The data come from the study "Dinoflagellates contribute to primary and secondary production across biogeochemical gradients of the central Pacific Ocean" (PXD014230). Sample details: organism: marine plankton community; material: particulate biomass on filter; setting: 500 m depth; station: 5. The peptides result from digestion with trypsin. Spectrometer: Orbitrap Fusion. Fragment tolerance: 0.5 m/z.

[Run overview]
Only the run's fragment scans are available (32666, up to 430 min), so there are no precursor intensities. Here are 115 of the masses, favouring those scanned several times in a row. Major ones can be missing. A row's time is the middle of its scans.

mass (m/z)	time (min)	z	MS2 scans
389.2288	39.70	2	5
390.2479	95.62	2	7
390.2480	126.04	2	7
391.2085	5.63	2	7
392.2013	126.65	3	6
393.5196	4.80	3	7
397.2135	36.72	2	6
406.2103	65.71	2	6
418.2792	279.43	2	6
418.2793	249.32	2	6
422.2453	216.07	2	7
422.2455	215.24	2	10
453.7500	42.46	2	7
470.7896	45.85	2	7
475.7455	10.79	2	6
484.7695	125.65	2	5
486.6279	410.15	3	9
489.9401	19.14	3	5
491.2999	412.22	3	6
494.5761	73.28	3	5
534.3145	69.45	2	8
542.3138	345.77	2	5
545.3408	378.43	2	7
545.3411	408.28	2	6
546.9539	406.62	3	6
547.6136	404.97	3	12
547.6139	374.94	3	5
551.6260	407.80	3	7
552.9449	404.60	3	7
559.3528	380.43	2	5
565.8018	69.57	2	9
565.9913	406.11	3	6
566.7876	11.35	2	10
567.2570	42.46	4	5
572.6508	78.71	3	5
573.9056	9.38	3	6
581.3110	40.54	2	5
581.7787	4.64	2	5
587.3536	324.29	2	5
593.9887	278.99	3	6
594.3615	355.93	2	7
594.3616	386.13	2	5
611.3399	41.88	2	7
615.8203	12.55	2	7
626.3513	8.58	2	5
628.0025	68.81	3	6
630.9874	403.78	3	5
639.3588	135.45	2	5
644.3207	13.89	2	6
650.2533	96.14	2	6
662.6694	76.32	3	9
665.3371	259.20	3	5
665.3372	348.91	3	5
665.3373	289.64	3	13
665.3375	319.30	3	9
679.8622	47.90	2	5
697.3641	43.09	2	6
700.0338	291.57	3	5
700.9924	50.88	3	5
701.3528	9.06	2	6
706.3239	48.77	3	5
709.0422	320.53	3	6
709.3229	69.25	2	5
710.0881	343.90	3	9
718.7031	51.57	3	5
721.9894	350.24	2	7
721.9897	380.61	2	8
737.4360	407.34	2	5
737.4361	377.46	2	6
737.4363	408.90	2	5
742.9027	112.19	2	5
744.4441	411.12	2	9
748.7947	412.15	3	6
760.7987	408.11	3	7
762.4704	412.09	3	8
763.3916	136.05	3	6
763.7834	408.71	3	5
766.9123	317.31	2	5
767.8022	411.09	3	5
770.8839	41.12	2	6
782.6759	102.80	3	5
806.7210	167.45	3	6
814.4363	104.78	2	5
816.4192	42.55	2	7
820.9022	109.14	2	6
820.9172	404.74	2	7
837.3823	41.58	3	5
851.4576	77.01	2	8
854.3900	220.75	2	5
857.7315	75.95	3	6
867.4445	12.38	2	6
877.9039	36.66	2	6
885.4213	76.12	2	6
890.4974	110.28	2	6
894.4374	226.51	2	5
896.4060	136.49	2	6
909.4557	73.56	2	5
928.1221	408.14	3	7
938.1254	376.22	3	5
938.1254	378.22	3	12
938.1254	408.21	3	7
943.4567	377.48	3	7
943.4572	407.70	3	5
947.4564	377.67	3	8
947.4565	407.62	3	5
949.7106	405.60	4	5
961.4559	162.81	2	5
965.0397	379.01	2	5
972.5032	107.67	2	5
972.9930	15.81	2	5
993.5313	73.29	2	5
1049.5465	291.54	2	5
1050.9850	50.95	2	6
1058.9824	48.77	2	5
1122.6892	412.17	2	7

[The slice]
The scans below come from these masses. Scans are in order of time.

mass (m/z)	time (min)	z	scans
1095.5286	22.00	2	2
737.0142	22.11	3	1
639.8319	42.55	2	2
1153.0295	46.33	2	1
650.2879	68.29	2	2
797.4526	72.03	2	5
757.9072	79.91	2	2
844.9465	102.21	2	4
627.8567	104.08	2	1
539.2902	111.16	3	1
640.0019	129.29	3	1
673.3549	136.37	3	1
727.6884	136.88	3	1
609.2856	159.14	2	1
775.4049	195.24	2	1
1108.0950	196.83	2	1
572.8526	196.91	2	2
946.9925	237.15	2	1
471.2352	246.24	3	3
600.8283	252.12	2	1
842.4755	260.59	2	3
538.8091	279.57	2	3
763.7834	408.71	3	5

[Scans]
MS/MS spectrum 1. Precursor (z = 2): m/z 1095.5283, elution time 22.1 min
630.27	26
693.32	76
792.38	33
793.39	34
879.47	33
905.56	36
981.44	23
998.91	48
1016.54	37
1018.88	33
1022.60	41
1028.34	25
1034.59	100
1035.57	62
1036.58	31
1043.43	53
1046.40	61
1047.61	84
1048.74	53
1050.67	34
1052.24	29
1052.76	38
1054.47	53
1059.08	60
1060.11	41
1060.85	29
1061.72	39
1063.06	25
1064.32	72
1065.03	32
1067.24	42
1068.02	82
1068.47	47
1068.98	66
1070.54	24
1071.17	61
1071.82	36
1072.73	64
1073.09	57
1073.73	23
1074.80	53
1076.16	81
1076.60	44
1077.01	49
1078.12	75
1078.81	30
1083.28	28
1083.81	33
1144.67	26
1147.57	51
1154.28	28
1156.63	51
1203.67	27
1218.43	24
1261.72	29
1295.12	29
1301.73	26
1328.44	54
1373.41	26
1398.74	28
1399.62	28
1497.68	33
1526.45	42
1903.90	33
Fragment matches:
693.32	y5
792.38	y6 +V
905.56	y7 +L
1034.59	y8 +E
1147.57	y9 +I
1043.43	b9
1156.63	b10 +I
1398.74	b12 +EL
1497.68	b13 +V
1035.57	y8 M+1
1399.62	b12 M+1
Leading candidate: VDQVDDEELIELVEM(ox)EIR
Assignment confidence: strong
Could also be: -

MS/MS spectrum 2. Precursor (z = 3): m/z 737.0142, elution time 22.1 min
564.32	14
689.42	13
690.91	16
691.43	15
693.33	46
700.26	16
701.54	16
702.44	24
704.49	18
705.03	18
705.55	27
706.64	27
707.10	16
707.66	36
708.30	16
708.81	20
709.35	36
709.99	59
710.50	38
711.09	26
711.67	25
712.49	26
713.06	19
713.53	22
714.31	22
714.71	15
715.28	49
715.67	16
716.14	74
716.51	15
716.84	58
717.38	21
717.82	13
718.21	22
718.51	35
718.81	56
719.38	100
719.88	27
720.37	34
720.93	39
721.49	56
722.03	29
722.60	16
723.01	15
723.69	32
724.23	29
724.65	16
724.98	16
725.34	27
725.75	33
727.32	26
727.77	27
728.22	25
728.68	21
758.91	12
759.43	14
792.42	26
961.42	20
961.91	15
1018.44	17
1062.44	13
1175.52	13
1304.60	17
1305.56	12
Fragment matches:
564.32	y4
693.33	y5 +E
792.42	y6 +V
691.43	b6
1062.44	b9 +EEL
1175.52	b10 +L
1304.60	b11 +E
709.35	b12++ +L
758.91	b13++ +V
961.42	b16++ +EM(ox)E
1305.56	b11 M+1
Leading candidate: VDM(ox)VDDEELLELVEM(ox)EIR
Assignment confidence: strong
Could also be: -

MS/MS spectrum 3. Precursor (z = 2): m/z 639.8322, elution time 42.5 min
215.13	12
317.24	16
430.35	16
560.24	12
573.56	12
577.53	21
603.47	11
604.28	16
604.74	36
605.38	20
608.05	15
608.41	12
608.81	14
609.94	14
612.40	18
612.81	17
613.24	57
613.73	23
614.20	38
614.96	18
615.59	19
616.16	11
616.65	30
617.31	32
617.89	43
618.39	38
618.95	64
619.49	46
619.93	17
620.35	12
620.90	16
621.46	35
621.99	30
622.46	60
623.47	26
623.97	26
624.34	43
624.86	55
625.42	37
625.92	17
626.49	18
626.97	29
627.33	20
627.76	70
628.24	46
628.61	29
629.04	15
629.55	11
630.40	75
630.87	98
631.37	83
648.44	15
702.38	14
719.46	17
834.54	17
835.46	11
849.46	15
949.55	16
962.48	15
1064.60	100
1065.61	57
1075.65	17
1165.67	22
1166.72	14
Fragment matches:
317.24	y3 +LGK
430.35	y4 +I
577.53	y5 +F
648.44	y6 +A
719.46	y7 +A
834.54	y8 +D
949.55	y9 +D
1064.60	y10 +D
1165.67	y11 +T
215.13	b2 +IT
560.24	b5 +DDD
702.38	b7 +AA
849.46	b8 +F
962.48	b9 +I
1075.65	b10 +L
613.24	b6-H2O
630.87	precursor-H2O++
835.46	y8 M+1
1065.61	y10 M+1
1166.72	y11 M+1
Leading candidate: ITDDDAAFILGK
Assignment confidence: very strong
Could also be: -

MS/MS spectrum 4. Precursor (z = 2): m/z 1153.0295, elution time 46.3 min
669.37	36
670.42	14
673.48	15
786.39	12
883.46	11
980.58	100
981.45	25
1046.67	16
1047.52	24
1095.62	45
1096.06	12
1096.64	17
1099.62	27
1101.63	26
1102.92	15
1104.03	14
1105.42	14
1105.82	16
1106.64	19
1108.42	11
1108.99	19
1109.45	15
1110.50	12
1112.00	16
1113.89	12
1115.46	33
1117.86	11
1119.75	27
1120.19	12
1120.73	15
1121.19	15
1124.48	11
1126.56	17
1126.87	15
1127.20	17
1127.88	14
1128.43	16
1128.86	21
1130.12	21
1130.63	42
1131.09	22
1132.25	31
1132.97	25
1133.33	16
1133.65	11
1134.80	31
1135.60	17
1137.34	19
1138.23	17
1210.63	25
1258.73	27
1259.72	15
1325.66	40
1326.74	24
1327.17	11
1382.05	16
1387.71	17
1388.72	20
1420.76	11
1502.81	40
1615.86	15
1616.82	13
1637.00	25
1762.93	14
Fragment matches:
669.37	y5
883.46	y7 +TI
980.58	y8 +P
1095.62	y9 +D
1258.73	y10 +Y
1502.81	y12 +ED
1615.86	y13 +L
1762.93	y14 +F
1047.52	b9
1210.63	b10 +Y
1325.66	b11 +D
1637.00	b14 +PTI
673.48	b6-NH3
670.42	y5 M+1
981.45	y8 M+1
1259.72	y10 M+1
1326.74	b11 M+1
1616.82	y13 M+1
Leading candidate: LVTDNFLEDYDPTIEDSYR
Assignment confidence: very strong
Could also be: -

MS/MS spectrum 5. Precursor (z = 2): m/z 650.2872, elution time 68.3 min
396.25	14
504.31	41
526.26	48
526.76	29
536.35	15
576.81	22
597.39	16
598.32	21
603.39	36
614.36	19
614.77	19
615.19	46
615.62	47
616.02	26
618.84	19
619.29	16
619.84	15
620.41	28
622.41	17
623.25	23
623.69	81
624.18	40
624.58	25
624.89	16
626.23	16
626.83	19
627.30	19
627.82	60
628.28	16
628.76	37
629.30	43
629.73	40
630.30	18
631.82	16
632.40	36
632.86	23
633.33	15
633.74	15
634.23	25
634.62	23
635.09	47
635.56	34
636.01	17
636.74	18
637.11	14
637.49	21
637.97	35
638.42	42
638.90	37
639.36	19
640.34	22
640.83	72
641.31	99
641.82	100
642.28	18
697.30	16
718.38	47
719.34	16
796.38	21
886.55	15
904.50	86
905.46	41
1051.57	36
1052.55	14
Fragment matches:
504.31	y5
603.39	y6 +V
718.38	y7 +D
904.50	y8 +W
1051.57	y9 +M(ox)
526.26	y9++
576.81	y10++ +T
396.25	b3 +FTM(ox)
697.30	b5 +WD
796.38	b6 +V
641.31	precursor-H2O++
719.34	y7 M+1
905.46	y8 M+1
1052.55	y9 M+1
Leading candidate: FTM(ox)WDVGGQDK
Assignment confidence: very strong
Could also be: -

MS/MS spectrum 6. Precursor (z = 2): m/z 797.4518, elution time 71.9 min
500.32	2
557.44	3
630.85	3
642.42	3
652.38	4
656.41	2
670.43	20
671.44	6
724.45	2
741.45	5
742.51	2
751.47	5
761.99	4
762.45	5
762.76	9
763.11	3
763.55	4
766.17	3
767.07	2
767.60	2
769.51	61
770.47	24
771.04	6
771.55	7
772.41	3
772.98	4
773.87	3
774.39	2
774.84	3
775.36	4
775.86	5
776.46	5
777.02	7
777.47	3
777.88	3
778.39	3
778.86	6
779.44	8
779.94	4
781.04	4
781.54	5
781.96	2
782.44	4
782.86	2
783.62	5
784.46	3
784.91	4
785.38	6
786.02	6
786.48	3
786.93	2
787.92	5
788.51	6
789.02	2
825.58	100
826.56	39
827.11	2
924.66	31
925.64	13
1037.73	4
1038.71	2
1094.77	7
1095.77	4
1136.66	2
Fragment matches:
825.58	y9
1094.77	y12 +GVL
500.32	b5
656.41	b7 +GV
769.51	b8 +L
1136.66	b13
751.47	b8-H2O
770.47	b8 M+1
826.56	y9 M+1
1095.77	y12 M+1
Leading candidate: AAVEEGVLPGGGVALVR
Assignment confidence: moderate
Could also be: -

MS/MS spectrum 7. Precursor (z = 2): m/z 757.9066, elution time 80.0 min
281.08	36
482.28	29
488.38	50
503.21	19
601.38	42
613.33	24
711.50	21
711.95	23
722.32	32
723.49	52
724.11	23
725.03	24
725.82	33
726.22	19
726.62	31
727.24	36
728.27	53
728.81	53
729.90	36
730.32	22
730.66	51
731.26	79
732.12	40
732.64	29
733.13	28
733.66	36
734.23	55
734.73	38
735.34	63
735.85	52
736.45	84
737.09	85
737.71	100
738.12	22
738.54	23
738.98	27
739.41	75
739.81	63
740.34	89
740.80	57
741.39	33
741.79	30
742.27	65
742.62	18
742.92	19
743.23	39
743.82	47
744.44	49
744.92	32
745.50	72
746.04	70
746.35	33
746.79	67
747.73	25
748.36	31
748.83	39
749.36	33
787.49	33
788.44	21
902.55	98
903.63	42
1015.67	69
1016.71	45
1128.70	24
Fragment matches:
488.38	y4
601.38	y5 +L
787.49	y7 +SV
902.55	y8 +D
1015.67	y9 +I
1128.70	y10 +L
613.33	b6
482.28	b5-H2O
748.83	precursor-H2O++
788.44	y7 M+1
903.63	y8 M+1
1016.71	y9 M+1
Leading candidate: EGAELIDSVLDVVR
Assignment confidence: strong
Could also be: -

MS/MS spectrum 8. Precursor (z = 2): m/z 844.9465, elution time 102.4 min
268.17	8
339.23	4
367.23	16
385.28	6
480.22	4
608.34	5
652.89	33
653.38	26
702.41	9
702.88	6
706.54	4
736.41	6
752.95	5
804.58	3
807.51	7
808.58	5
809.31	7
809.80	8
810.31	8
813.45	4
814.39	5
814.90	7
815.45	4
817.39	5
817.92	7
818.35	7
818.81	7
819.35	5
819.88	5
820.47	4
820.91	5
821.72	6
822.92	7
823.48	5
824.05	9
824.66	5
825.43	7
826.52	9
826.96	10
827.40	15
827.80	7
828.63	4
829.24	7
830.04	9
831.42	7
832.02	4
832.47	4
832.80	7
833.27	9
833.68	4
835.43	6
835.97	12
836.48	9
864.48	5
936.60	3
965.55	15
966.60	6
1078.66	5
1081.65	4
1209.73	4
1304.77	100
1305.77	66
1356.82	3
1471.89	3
Fragment matches:
480.22	y4
608.34	y5 +Q
736.41	y6 +Q
864.48	y7 +Q
965.55	y8 +T
1078.66	y9 +L
1304.77	y11 +PE
652.89	y11++
702.41	y12++ +V
752.95	y13++ +T
809.80	y14++ +L
385.28	b4
825.43	b8
1081.65	b10 +QQ
1209.73	b11 +Q
1356.82	b12 +F
1471.89	b13 +D
268.17	b3-H2O
367.23	b4-H2O
706.54	b7-H2O
807.51	b8-H2O
936.60	b9-NH3
835.97	precursor-H2O++
966.60	y8 M+1
1305.77	y11 M+1
Leading candidate: ALTVPELTQQQFDAK
Assignment confidence: very strong
Could also be: -

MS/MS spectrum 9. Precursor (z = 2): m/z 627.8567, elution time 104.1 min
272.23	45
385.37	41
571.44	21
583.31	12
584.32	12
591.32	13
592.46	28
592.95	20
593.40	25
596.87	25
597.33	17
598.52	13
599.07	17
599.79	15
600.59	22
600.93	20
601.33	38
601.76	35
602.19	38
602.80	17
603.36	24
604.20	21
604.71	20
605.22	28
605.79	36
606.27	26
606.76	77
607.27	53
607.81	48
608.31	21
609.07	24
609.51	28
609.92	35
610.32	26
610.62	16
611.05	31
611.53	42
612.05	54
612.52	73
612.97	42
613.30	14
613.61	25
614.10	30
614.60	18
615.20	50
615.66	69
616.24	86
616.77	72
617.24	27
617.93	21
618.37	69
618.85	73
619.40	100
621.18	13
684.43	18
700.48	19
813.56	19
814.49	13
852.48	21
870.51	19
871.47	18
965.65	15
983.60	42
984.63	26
Fragment matches:
385.37	y3 +LPR
571.44	y5 +SV
700.48	y6 +E
813.56	y7 +L
684.43	b7
870.51	b9 +SV
983.60	b10 +L
852.48	b9-H2O
965.65	b10-H2O
272.23	y2 or a3
618.85	precursor-H2O++
984.63	b10 M+1
Leading candidate: EVAAALESVLPR
Assignment confidence: strong
Could also be: -

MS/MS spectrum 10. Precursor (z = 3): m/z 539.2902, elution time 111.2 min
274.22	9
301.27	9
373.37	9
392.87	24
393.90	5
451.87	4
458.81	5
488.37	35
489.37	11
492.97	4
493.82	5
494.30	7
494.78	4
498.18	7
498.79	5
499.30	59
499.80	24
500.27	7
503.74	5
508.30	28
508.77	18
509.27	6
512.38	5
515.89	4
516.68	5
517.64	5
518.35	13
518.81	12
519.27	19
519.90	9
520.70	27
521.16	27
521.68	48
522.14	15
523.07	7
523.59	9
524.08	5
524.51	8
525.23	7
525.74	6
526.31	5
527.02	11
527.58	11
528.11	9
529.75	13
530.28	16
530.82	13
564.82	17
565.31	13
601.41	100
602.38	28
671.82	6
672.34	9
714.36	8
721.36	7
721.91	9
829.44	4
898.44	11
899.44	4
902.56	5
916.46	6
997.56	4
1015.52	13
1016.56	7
Relative to scan 7, this peptide measures about 101.05 Da heavier. Recurring here: that scan's y4 and y8. Moved by the same mass: scan 7's b6 to 714.36 (b7 here).
Fragment matches:
274.22	y2 +VR
373.37	y3 +V
488.37	y4 +D
902.56	y8
451.87	y8++
714.36	b7
829.44	b8 +D
916.46	b9 +S
458.81	b9++
672.34	b13++
898.44	b9-H2O
301.27	y5++ or b6++
499.30	b10-H2O++ or y9-H2O++
508.30	b10++ or y9++
564.82	b11++ or y10++
601.41	y5 or b6
1015.52	b10 or y9
489.37	y4 M+1
899.44	b9-H2O M+1
Leading candidate: TEGAELIDSVLDVVR
Assignment confidence: very strong
Could also be: -

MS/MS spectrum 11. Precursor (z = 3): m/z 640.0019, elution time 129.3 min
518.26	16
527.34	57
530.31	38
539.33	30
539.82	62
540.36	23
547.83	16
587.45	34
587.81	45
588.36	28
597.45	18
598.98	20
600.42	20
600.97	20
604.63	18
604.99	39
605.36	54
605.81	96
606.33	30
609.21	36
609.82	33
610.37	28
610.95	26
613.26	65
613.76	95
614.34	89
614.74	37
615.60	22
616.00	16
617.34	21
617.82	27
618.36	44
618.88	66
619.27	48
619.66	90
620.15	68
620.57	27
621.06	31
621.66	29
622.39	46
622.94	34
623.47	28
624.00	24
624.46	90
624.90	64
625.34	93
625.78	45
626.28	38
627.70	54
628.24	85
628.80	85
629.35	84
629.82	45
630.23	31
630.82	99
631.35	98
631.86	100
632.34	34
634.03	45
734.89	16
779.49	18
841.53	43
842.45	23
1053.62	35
Fragment matches:
841.53	y7
627.70	y12++
539.33	b12++
734.89	b15++ +DYI
634.03	precursor-H2O+++
842.45	y7 M+1
Leading candidate: LIVHSGGAAATVDYISESK
Assignment confidence: weak
Could also be: -

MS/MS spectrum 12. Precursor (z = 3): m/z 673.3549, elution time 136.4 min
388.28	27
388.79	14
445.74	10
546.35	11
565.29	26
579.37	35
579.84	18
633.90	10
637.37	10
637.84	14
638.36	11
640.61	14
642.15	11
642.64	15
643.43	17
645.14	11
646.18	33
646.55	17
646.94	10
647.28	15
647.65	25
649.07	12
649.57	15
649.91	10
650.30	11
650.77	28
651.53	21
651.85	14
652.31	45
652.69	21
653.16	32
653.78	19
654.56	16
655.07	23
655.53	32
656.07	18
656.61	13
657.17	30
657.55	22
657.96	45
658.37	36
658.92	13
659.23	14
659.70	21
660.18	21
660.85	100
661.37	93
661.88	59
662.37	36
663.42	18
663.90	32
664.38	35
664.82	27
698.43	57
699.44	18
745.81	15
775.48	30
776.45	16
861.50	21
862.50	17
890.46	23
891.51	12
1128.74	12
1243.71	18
Fragment matches:
565.29	y5
775.48	y7 +PL
388.28	y7++
890.46	y8 +D
579.37	y11++ +PAV
660.85	y12++ +Y
745.81	y14++ +GI
698.43	b7
861.50	b8 +Y
1128.74	b11 +PAV
1243.71	b12 +D
699.44	b7 M+1
776.45	y7 M+1
891.51	y8 M+1
Leading candidate: ALTELGIYPAVDPLDSTSR
Assignment confidence: strong
Could also be: -

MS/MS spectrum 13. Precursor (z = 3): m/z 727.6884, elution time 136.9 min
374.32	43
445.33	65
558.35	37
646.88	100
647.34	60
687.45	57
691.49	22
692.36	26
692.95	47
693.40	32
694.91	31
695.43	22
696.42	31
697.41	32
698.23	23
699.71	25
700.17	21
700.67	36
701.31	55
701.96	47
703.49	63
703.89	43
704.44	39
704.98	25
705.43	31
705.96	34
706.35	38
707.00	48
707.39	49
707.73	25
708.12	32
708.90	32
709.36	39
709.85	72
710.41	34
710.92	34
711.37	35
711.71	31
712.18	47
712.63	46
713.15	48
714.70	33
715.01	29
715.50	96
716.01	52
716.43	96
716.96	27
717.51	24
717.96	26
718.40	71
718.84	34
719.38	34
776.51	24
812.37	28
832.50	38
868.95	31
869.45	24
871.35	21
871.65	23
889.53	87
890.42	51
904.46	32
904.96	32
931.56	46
Fragment matches:
374.32	y3 +AQR
445.33	y4 +A
558.35	y5 +L
687.45	y6 +E
646.88	y11++
703.49	y12++ +I
776.51	b7
889.53	b8 +I
812.37	b14++
868.95	b15++ +L
904.46	b16++ +A
871.65	b8-H2O
890.42	b8 M+1
Leading candidate: LASLEDFISM(ox)QNEELAAQR
Assignment confidence: strong
Could also be: -

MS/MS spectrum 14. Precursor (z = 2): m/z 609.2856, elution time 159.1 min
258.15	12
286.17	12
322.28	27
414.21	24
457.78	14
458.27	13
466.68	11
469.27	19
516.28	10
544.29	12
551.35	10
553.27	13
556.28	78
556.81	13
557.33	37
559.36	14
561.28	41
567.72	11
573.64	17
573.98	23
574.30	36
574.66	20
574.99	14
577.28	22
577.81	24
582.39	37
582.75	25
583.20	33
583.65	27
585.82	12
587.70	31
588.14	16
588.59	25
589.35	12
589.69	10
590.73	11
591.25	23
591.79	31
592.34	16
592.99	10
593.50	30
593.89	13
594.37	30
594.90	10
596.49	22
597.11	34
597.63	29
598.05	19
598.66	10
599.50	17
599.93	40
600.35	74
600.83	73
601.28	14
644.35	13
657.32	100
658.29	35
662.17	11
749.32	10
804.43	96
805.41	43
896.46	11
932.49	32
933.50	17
Fragment matches:
322.28	y2 +FR
469.27	y3 +M(ox)
556.28	y4 +S
657.32	y5 +T
804.43	y6 +F
932.49	y7 +Q
286.17	b3 +VGE
414.21	b4 +Q
561.28	b5 +F
749.32	b7 +TS
896.46	b8 +M(ox)
544.29	b5-NH3
644.35	b6-H2O
258.15	a3
600.35	precursor-H2O++
658.29	y5 M+1
805.41	y6 M+1
933.50	y7 M+1
Leading candidate: VGEQFTSM(ox)FR
Assignment confidence: very strong
Could also be: -

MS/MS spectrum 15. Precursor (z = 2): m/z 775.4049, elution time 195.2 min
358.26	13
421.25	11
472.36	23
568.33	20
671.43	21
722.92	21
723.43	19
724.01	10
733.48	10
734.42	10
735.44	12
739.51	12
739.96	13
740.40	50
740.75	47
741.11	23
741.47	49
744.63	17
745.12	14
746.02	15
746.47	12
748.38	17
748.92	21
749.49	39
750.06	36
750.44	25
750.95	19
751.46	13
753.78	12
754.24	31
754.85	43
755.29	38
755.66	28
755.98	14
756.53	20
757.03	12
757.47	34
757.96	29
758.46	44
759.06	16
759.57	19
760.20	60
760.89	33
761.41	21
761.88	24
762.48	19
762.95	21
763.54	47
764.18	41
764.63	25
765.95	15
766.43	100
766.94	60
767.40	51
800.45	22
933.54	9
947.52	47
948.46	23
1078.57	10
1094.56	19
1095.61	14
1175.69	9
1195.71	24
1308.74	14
Fragment matches: no ion series assigned
Leading candidate: none found

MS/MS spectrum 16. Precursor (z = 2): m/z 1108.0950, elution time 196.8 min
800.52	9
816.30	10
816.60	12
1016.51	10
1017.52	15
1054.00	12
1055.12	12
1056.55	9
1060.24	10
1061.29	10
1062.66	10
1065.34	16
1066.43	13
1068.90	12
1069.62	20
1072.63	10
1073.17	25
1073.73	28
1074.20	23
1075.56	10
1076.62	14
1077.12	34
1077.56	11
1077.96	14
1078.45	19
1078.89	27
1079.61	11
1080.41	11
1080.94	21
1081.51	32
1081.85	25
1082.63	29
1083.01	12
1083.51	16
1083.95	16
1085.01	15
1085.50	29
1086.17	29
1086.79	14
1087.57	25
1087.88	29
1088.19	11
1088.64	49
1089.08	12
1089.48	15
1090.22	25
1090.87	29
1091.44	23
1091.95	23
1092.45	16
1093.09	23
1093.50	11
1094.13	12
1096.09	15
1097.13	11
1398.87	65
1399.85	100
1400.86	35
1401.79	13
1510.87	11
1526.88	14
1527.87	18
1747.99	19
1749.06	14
Fragment matches:
1016.51	y9
1087.88	y10 +A
1398.87	y13 +PTL
1526.88	y14 +Q
816.60	b8
1069.62	y10-H2O
Leading candidate: IPSAVGYQPTLASDLGVLQER as its M+1 isotope
Assignment confidence: weak
Could also be: IPSAVGYQPTLASDLGVLQ(deam)ER (very weak)

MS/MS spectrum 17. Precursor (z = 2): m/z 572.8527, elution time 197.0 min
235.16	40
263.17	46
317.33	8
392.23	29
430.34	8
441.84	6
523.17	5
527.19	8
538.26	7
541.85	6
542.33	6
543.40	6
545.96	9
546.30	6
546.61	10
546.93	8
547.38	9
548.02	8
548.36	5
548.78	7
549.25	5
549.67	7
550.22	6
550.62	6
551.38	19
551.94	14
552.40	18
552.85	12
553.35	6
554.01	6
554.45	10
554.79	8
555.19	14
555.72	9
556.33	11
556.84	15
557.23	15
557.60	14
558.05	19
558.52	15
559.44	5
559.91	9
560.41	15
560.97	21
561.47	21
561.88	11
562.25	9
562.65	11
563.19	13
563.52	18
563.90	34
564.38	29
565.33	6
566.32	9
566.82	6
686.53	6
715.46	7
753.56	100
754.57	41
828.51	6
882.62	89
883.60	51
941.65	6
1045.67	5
Fragment matches:
317.33	y3 +LGK
430.34	y4 +L
543.40	y5 +L
753.56	y7 +PL
882.62	y8 +E
441.84	y8++
1045.67	y9 +Y
263.17	b2 +VY
392.23	b3 +E
715.46	b6 +PLL
828.51	b7 +L
941.65	b8 +L
235.16	a2
563.90	precursor-H2O++
754.57	y7 M+1
883.60	y8 M+1
Leading candidate: VYEPLLLLGK
Assignment confidence: very strong
Could also be: -

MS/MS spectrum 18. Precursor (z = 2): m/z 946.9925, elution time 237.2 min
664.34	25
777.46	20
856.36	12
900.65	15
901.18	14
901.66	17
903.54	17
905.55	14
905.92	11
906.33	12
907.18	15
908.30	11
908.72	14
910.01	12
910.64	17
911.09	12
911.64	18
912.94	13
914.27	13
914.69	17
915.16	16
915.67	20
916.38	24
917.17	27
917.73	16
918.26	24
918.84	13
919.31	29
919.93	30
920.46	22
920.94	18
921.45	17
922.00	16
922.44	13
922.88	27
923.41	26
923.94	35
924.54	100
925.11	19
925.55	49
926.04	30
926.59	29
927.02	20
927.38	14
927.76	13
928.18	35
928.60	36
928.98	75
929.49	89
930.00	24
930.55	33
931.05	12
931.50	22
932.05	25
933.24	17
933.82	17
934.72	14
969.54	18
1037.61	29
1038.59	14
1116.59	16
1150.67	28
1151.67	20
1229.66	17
Fragment matches:
664.34	y5
777.46	y6 +I
924.54	y7 +F
1037.61	y8 +L
1150.67	y9 +L
856.36	b8
969.54	b9 +L
1116.59	b10 +F
1229.66	b11 +I
1038.59	y8 M+1
1151.67	y9 M+1
Leading candidate: DVEGQN(deam)VLLFIDNIFR
Assignment confidence: weak
Could also be: DVEGQ(deam)NVLLFIDNIFR (very weak)

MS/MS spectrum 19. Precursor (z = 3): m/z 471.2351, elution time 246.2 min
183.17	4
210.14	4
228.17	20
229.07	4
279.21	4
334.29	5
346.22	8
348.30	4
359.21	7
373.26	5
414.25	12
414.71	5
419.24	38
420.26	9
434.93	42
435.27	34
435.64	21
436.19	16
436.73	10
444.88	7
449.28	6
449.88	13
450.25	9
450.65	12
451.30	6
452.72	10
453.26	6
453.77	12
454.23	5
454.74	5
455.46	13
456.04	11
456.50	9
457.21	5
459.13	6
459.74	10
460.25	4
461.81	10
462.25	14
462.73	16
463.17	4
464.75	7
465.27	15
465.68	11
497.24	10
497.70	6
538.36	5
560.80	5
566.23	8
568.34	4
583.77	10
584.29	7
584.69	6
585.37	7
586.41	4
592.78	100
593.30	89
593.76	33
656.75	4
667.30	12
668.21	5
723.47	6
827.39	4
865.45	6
Fragment matches:
419.24	y3 +PM(ox)R
566.23	y4 +M(ox)
667.30	y5 +T
334.29	y5++
827.39	y6 +C(cam)
414.25	y6++
592.78	y9++ +PFI
228.17	b2 +VK
585.37	b5 +PFI
373.26	b6++ +C(cam)
497.24	b8++ +TM(ox)
461.81	y7-H2O++
583.77	y9-H2O++
465.27	precursor-H2O+++
420.26	y3 M+1
668.21	y5 M+1
Leading candidate: VKPFIC(cam)TM(ox)PM(ox)R
Assignment confidence: very strong
Could also be: -

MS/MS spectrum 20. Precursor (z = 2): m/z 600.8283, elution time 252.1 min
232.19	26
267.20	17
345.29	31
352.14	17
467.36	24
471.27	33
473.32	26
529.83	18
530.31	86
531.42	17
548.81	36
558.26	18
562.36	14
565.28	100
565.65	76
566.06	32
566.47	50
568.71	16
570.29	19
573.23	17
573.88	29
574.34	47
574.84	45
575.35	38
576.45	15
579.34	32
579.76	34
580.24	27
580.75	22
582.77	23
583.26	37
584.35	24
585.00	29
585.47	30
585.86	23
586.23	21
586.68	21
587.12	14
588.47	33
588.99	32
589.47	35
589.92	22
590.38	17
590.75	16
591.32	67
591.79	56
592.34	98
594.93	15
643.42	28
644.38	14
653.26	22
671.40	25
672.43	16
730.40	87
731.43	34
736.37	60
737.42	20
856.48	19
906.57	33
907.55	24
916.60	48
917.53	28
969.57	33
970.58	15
Fragment matches:
232.19	y2 +GR
345.29	y3 +I
473.32	y4 +Q
530.31	y5 +G
643.42	y6 +L
730.40	y7 +S
916.60	y8 +W
529.83	y10++ +AA
565.28	y11++ +A
471.27	b5
558.26	b6 +S
671.40	b7 +L
856.48	b9 +GQ
969.57	b10 +I
267.20	b4-H2O
591.79	precursor-H2O++
531.42	y5 M+1
644.38	y6 M+1
731.43	y7 M+1
917.53	y8 M+1
Leading candidate: AAAAWSLGQIGR
Assignment confidence: very strong
Could also be: -

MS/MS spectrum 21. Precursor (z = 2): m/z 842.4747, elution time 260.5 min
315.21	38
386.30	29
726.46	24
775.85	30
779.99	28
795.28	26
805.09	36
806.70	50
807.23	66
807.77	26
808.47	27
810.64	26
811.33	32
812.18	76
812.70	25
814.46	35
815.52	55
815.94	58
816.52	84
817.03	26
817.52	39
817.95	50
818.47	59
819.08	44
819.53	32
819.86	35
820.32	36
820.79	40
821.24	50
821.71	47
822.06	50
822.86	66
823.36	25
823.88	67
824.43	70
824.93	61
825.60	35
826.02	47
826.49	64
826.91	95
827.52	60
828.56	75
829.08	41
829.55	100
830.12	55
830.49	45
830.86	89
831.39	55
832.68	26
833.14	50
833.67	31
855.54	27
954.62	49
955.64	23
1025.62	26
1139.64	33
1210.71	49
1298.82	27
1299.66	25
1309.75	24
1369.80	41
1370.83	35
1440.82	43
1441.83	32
Fragment matches:
315.21	y3 +APK
386.30	y4 +A
726.46	y7 +NIL
855.54	y8 +E
954.62	y9 +V
1025.62	y10 +A
1139.64	y11 +N
1210.71	y12 +A
1309.75	y13 +V
829.55	b8
1298.82	b12
1369.80	b13 +A
1440.82	b14 +A
833.67	precursor-H2O++
955.64	y9 M+1
1299.66	b12 M+1
1370.83	b13 M+1
1441.83	b14 M+1
Leading candidate: NFIVANAVENILAAPK
Assignment confidence: very strong
Could also be: -

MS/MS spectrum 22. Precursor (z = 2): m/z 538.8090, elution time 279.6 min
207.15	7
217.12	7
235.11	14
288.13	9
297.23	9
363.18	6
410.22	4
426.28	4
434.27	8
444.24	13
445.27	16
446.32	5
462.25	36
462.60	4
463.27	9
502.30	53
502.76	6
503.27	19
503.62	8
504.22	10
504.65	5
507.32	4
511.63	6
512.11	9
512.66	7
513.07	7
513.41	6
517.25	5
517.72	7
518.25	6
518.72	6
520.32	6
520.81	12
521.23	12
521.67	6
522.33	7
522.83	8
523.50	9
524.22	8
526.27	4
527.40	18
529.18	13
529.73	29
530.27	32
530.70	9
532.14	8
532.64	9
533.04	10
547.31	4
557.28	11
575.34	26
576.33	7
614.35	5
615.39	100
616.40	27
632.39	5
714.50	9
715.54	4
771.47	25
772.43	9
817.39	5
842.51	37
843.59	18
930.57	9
Fragment matches:
502.30	y5
615.39	y6 +L
714.50	y7 +V
842.51	y8 +Q
235.11	b2 +FS
363.18	b3 +Q
462.25	b4 +V
575.34	b5 +L
930.57	b9
217.12	b2-H2O
444.24	b4-H2O
445.27	b4-NH3
557.28	b5-H2O
771.47	b7-NH3
207.15	a2
434.27	a4
547.31	a5
530.27	precursor-H2O++
446.32	b4-NH3 M+1
576.33	b5 M+1
616.40	y6 M+1
715.54	y7 M+1
772.43	b7-NH3 M+1
843.59	y8 M+1
Leading candidate: FSQVLNVAAK
Assignment confidence: strong
Could also be: -

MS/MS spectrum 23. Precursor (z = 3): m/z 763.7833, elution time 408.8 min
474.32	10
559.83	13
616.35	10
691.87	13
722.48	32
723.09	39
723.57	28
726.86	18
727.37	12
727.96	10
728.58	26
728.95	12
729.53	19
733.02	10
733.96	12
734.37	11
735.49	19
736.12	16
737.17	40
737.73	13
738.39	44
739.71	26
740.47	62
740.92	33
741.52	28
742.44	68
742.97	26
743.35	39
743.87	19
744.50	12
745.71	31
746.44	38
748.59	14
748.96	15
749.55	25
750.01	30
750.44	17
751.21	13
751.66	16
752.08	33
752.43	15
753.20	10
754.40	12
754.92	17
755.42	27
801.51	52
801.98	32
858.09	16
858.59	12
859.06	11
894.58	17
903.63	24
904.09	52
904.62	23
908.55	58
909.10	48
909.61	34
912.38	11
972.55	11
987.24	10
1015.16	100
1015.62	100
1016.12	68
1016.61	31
Fragment matches:
728.58	y12++
474.32	b8++
Leading candidate: LKFNFSPLELLKDEIITLR
Assignment confidence: very weak
Could also be: -

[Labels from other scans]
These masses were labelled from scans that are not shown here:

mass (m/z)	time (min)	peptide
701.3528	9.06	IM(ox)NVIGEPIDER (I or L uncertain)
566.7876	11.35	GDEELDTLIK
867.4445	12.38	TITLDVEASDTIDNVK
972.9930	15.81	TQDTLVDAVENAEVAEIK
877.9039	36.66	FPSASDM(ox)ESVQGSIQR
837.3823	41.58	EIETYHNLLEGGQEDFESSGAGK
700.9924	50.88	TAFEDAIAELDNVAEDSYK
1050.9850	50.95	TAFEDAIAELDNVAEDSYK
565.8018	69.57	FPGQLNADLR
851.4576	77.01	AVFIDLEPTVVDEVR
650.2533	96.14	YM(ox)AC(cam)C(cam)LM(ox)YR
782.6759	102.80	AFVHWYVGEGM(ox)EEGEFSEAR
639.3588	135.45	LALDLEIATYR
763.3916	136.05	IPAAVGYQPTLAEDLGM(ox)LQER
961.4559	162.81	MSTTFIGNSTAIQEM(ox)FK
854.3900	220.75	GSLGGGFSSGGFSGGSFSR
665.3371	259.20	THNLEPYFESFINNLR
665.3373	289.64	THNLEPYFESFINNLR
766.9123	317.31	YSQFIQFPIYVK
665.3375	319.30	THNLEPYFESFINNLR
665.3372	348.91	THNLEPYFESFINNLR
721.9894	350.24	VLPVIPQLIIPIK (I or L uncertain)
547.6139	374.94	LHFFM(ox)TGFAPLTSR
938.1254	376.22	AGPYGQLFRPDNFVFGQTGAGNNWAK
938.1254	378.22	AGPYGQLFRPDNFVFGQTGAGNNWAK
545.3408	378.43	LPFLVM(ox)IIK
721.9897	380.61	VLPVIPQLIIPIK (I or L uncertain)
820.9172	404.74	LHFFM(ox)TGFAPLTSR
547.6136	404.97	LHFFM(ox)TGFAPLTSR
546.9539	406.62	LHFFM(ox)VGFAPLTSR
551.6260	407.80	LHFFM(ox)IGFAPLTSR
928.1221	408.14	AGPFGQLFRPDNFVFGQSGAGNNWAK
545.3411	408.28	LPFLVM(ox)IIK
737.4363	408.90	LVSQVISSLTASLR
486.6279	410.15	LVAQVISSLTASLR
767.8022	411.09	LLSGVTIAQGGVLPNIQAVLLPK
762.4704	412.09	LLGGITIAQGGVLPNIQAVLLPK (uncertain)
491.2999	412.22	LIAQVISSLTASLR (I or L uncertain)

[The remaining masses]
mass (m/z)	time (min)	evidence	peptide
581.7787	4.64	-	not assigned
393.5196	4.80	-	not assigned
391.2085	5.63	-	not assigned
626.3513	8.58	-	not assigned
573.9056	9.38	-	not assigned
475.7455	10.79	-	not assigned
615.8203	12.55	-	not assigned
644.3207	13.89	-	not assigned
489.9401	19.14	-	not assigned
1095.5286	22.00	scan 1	VDQVDDEELIELVEM(ox)EIR
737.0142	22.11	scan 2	VDM(ox)VDDEELLELVEM(ox)EIR
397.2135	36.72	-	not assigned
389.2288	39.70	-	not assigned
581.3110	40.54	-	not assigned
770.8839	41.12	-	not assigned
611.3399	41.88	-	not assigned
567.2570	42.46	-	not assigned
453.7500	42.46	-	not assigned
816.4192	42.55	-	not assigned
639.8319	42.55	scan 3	ITDDDAAFILGK
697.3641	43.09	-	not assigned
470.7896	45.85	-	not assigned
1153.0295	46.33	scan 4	LVTDNFLEDYDPTIEDSYR
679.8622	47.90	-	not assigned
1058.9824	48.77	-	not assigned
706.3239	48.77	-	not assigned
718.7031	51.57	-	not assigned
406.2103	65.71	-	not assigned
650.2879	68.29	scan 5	FTM(ox)WDVGGQDK
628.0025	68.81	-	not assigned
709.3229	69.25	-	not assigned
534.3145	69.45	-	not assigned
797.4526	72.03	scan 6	AAVEEGVLPGGGVALVR (uncertain)
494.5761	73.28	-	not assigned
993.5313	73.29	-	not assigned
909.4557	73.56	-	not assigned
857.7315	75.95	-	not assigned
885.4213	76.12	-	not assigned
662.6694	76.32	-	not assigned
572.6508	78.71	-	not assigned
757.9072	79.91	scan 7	EGAELIDSVLDVVR
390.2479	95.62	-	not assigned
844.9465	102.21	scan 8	ALTVPELTQQQFDAK
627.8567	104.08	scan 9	EVAAALESVLPR
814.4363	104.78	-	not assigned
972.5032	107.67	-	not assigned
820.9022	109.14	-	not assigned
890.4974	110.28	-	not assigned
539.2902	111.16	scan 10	TEGAELIDSVLDVVR
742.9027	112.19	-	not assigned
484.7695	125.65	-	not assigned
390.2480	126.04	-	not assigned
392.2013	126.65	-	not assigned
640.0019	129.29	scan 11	LIVHSGGAAATVDYISESK (uncertain)
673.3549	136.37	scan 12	ALTELGIYPAVDPLDSTSR
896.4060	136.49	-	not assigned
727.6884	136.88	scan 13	LASLEDFISM(ox)QNEELAAQR
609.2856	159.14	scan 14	VGEQFTSM(ox)FR
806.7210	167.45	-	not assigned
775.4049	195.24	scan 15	not assigned
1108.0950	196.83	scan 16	IPSAVGYQPTLASDLGVLQER as its M+1 isotope (uncertain)
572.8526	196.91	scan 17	VYEPLLLLGK
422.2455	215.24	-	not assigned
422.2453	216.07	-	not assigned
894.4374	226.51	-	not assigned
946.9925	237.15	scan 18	DVEGQN(deam)VLLFIDNIFR (only a guess)
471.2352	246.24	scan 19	VKPFIC(cam)TM(ox)PM(ox)R
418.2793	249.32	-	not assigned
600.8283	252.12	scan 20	AAAAWSLGQIGR
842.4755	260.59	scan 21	NFIVANAVENILAAPK
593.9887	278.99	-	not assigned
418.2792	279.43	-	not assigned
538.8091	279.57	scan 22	FSQVLNVAAK
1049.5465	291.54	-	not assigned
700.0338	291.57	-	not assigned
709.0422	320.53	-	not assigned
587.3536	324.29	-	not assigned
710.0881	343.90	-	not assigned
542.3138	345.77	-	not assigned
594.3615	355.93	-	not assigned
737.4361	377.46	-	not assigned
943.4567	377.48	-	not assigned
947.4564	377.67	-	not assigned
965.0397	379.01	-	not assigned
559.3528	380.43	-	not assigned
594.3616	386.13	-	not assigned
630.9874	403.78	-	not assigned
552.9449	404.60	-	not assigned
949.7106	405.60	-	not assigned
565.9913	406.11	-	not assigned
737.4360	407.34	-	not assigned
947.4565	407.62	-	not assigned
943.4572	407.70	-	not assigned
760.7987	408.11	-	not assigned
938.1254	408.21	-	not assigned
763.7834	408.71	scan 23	LKFNFSPLELLKDEIITLR (only a guess)
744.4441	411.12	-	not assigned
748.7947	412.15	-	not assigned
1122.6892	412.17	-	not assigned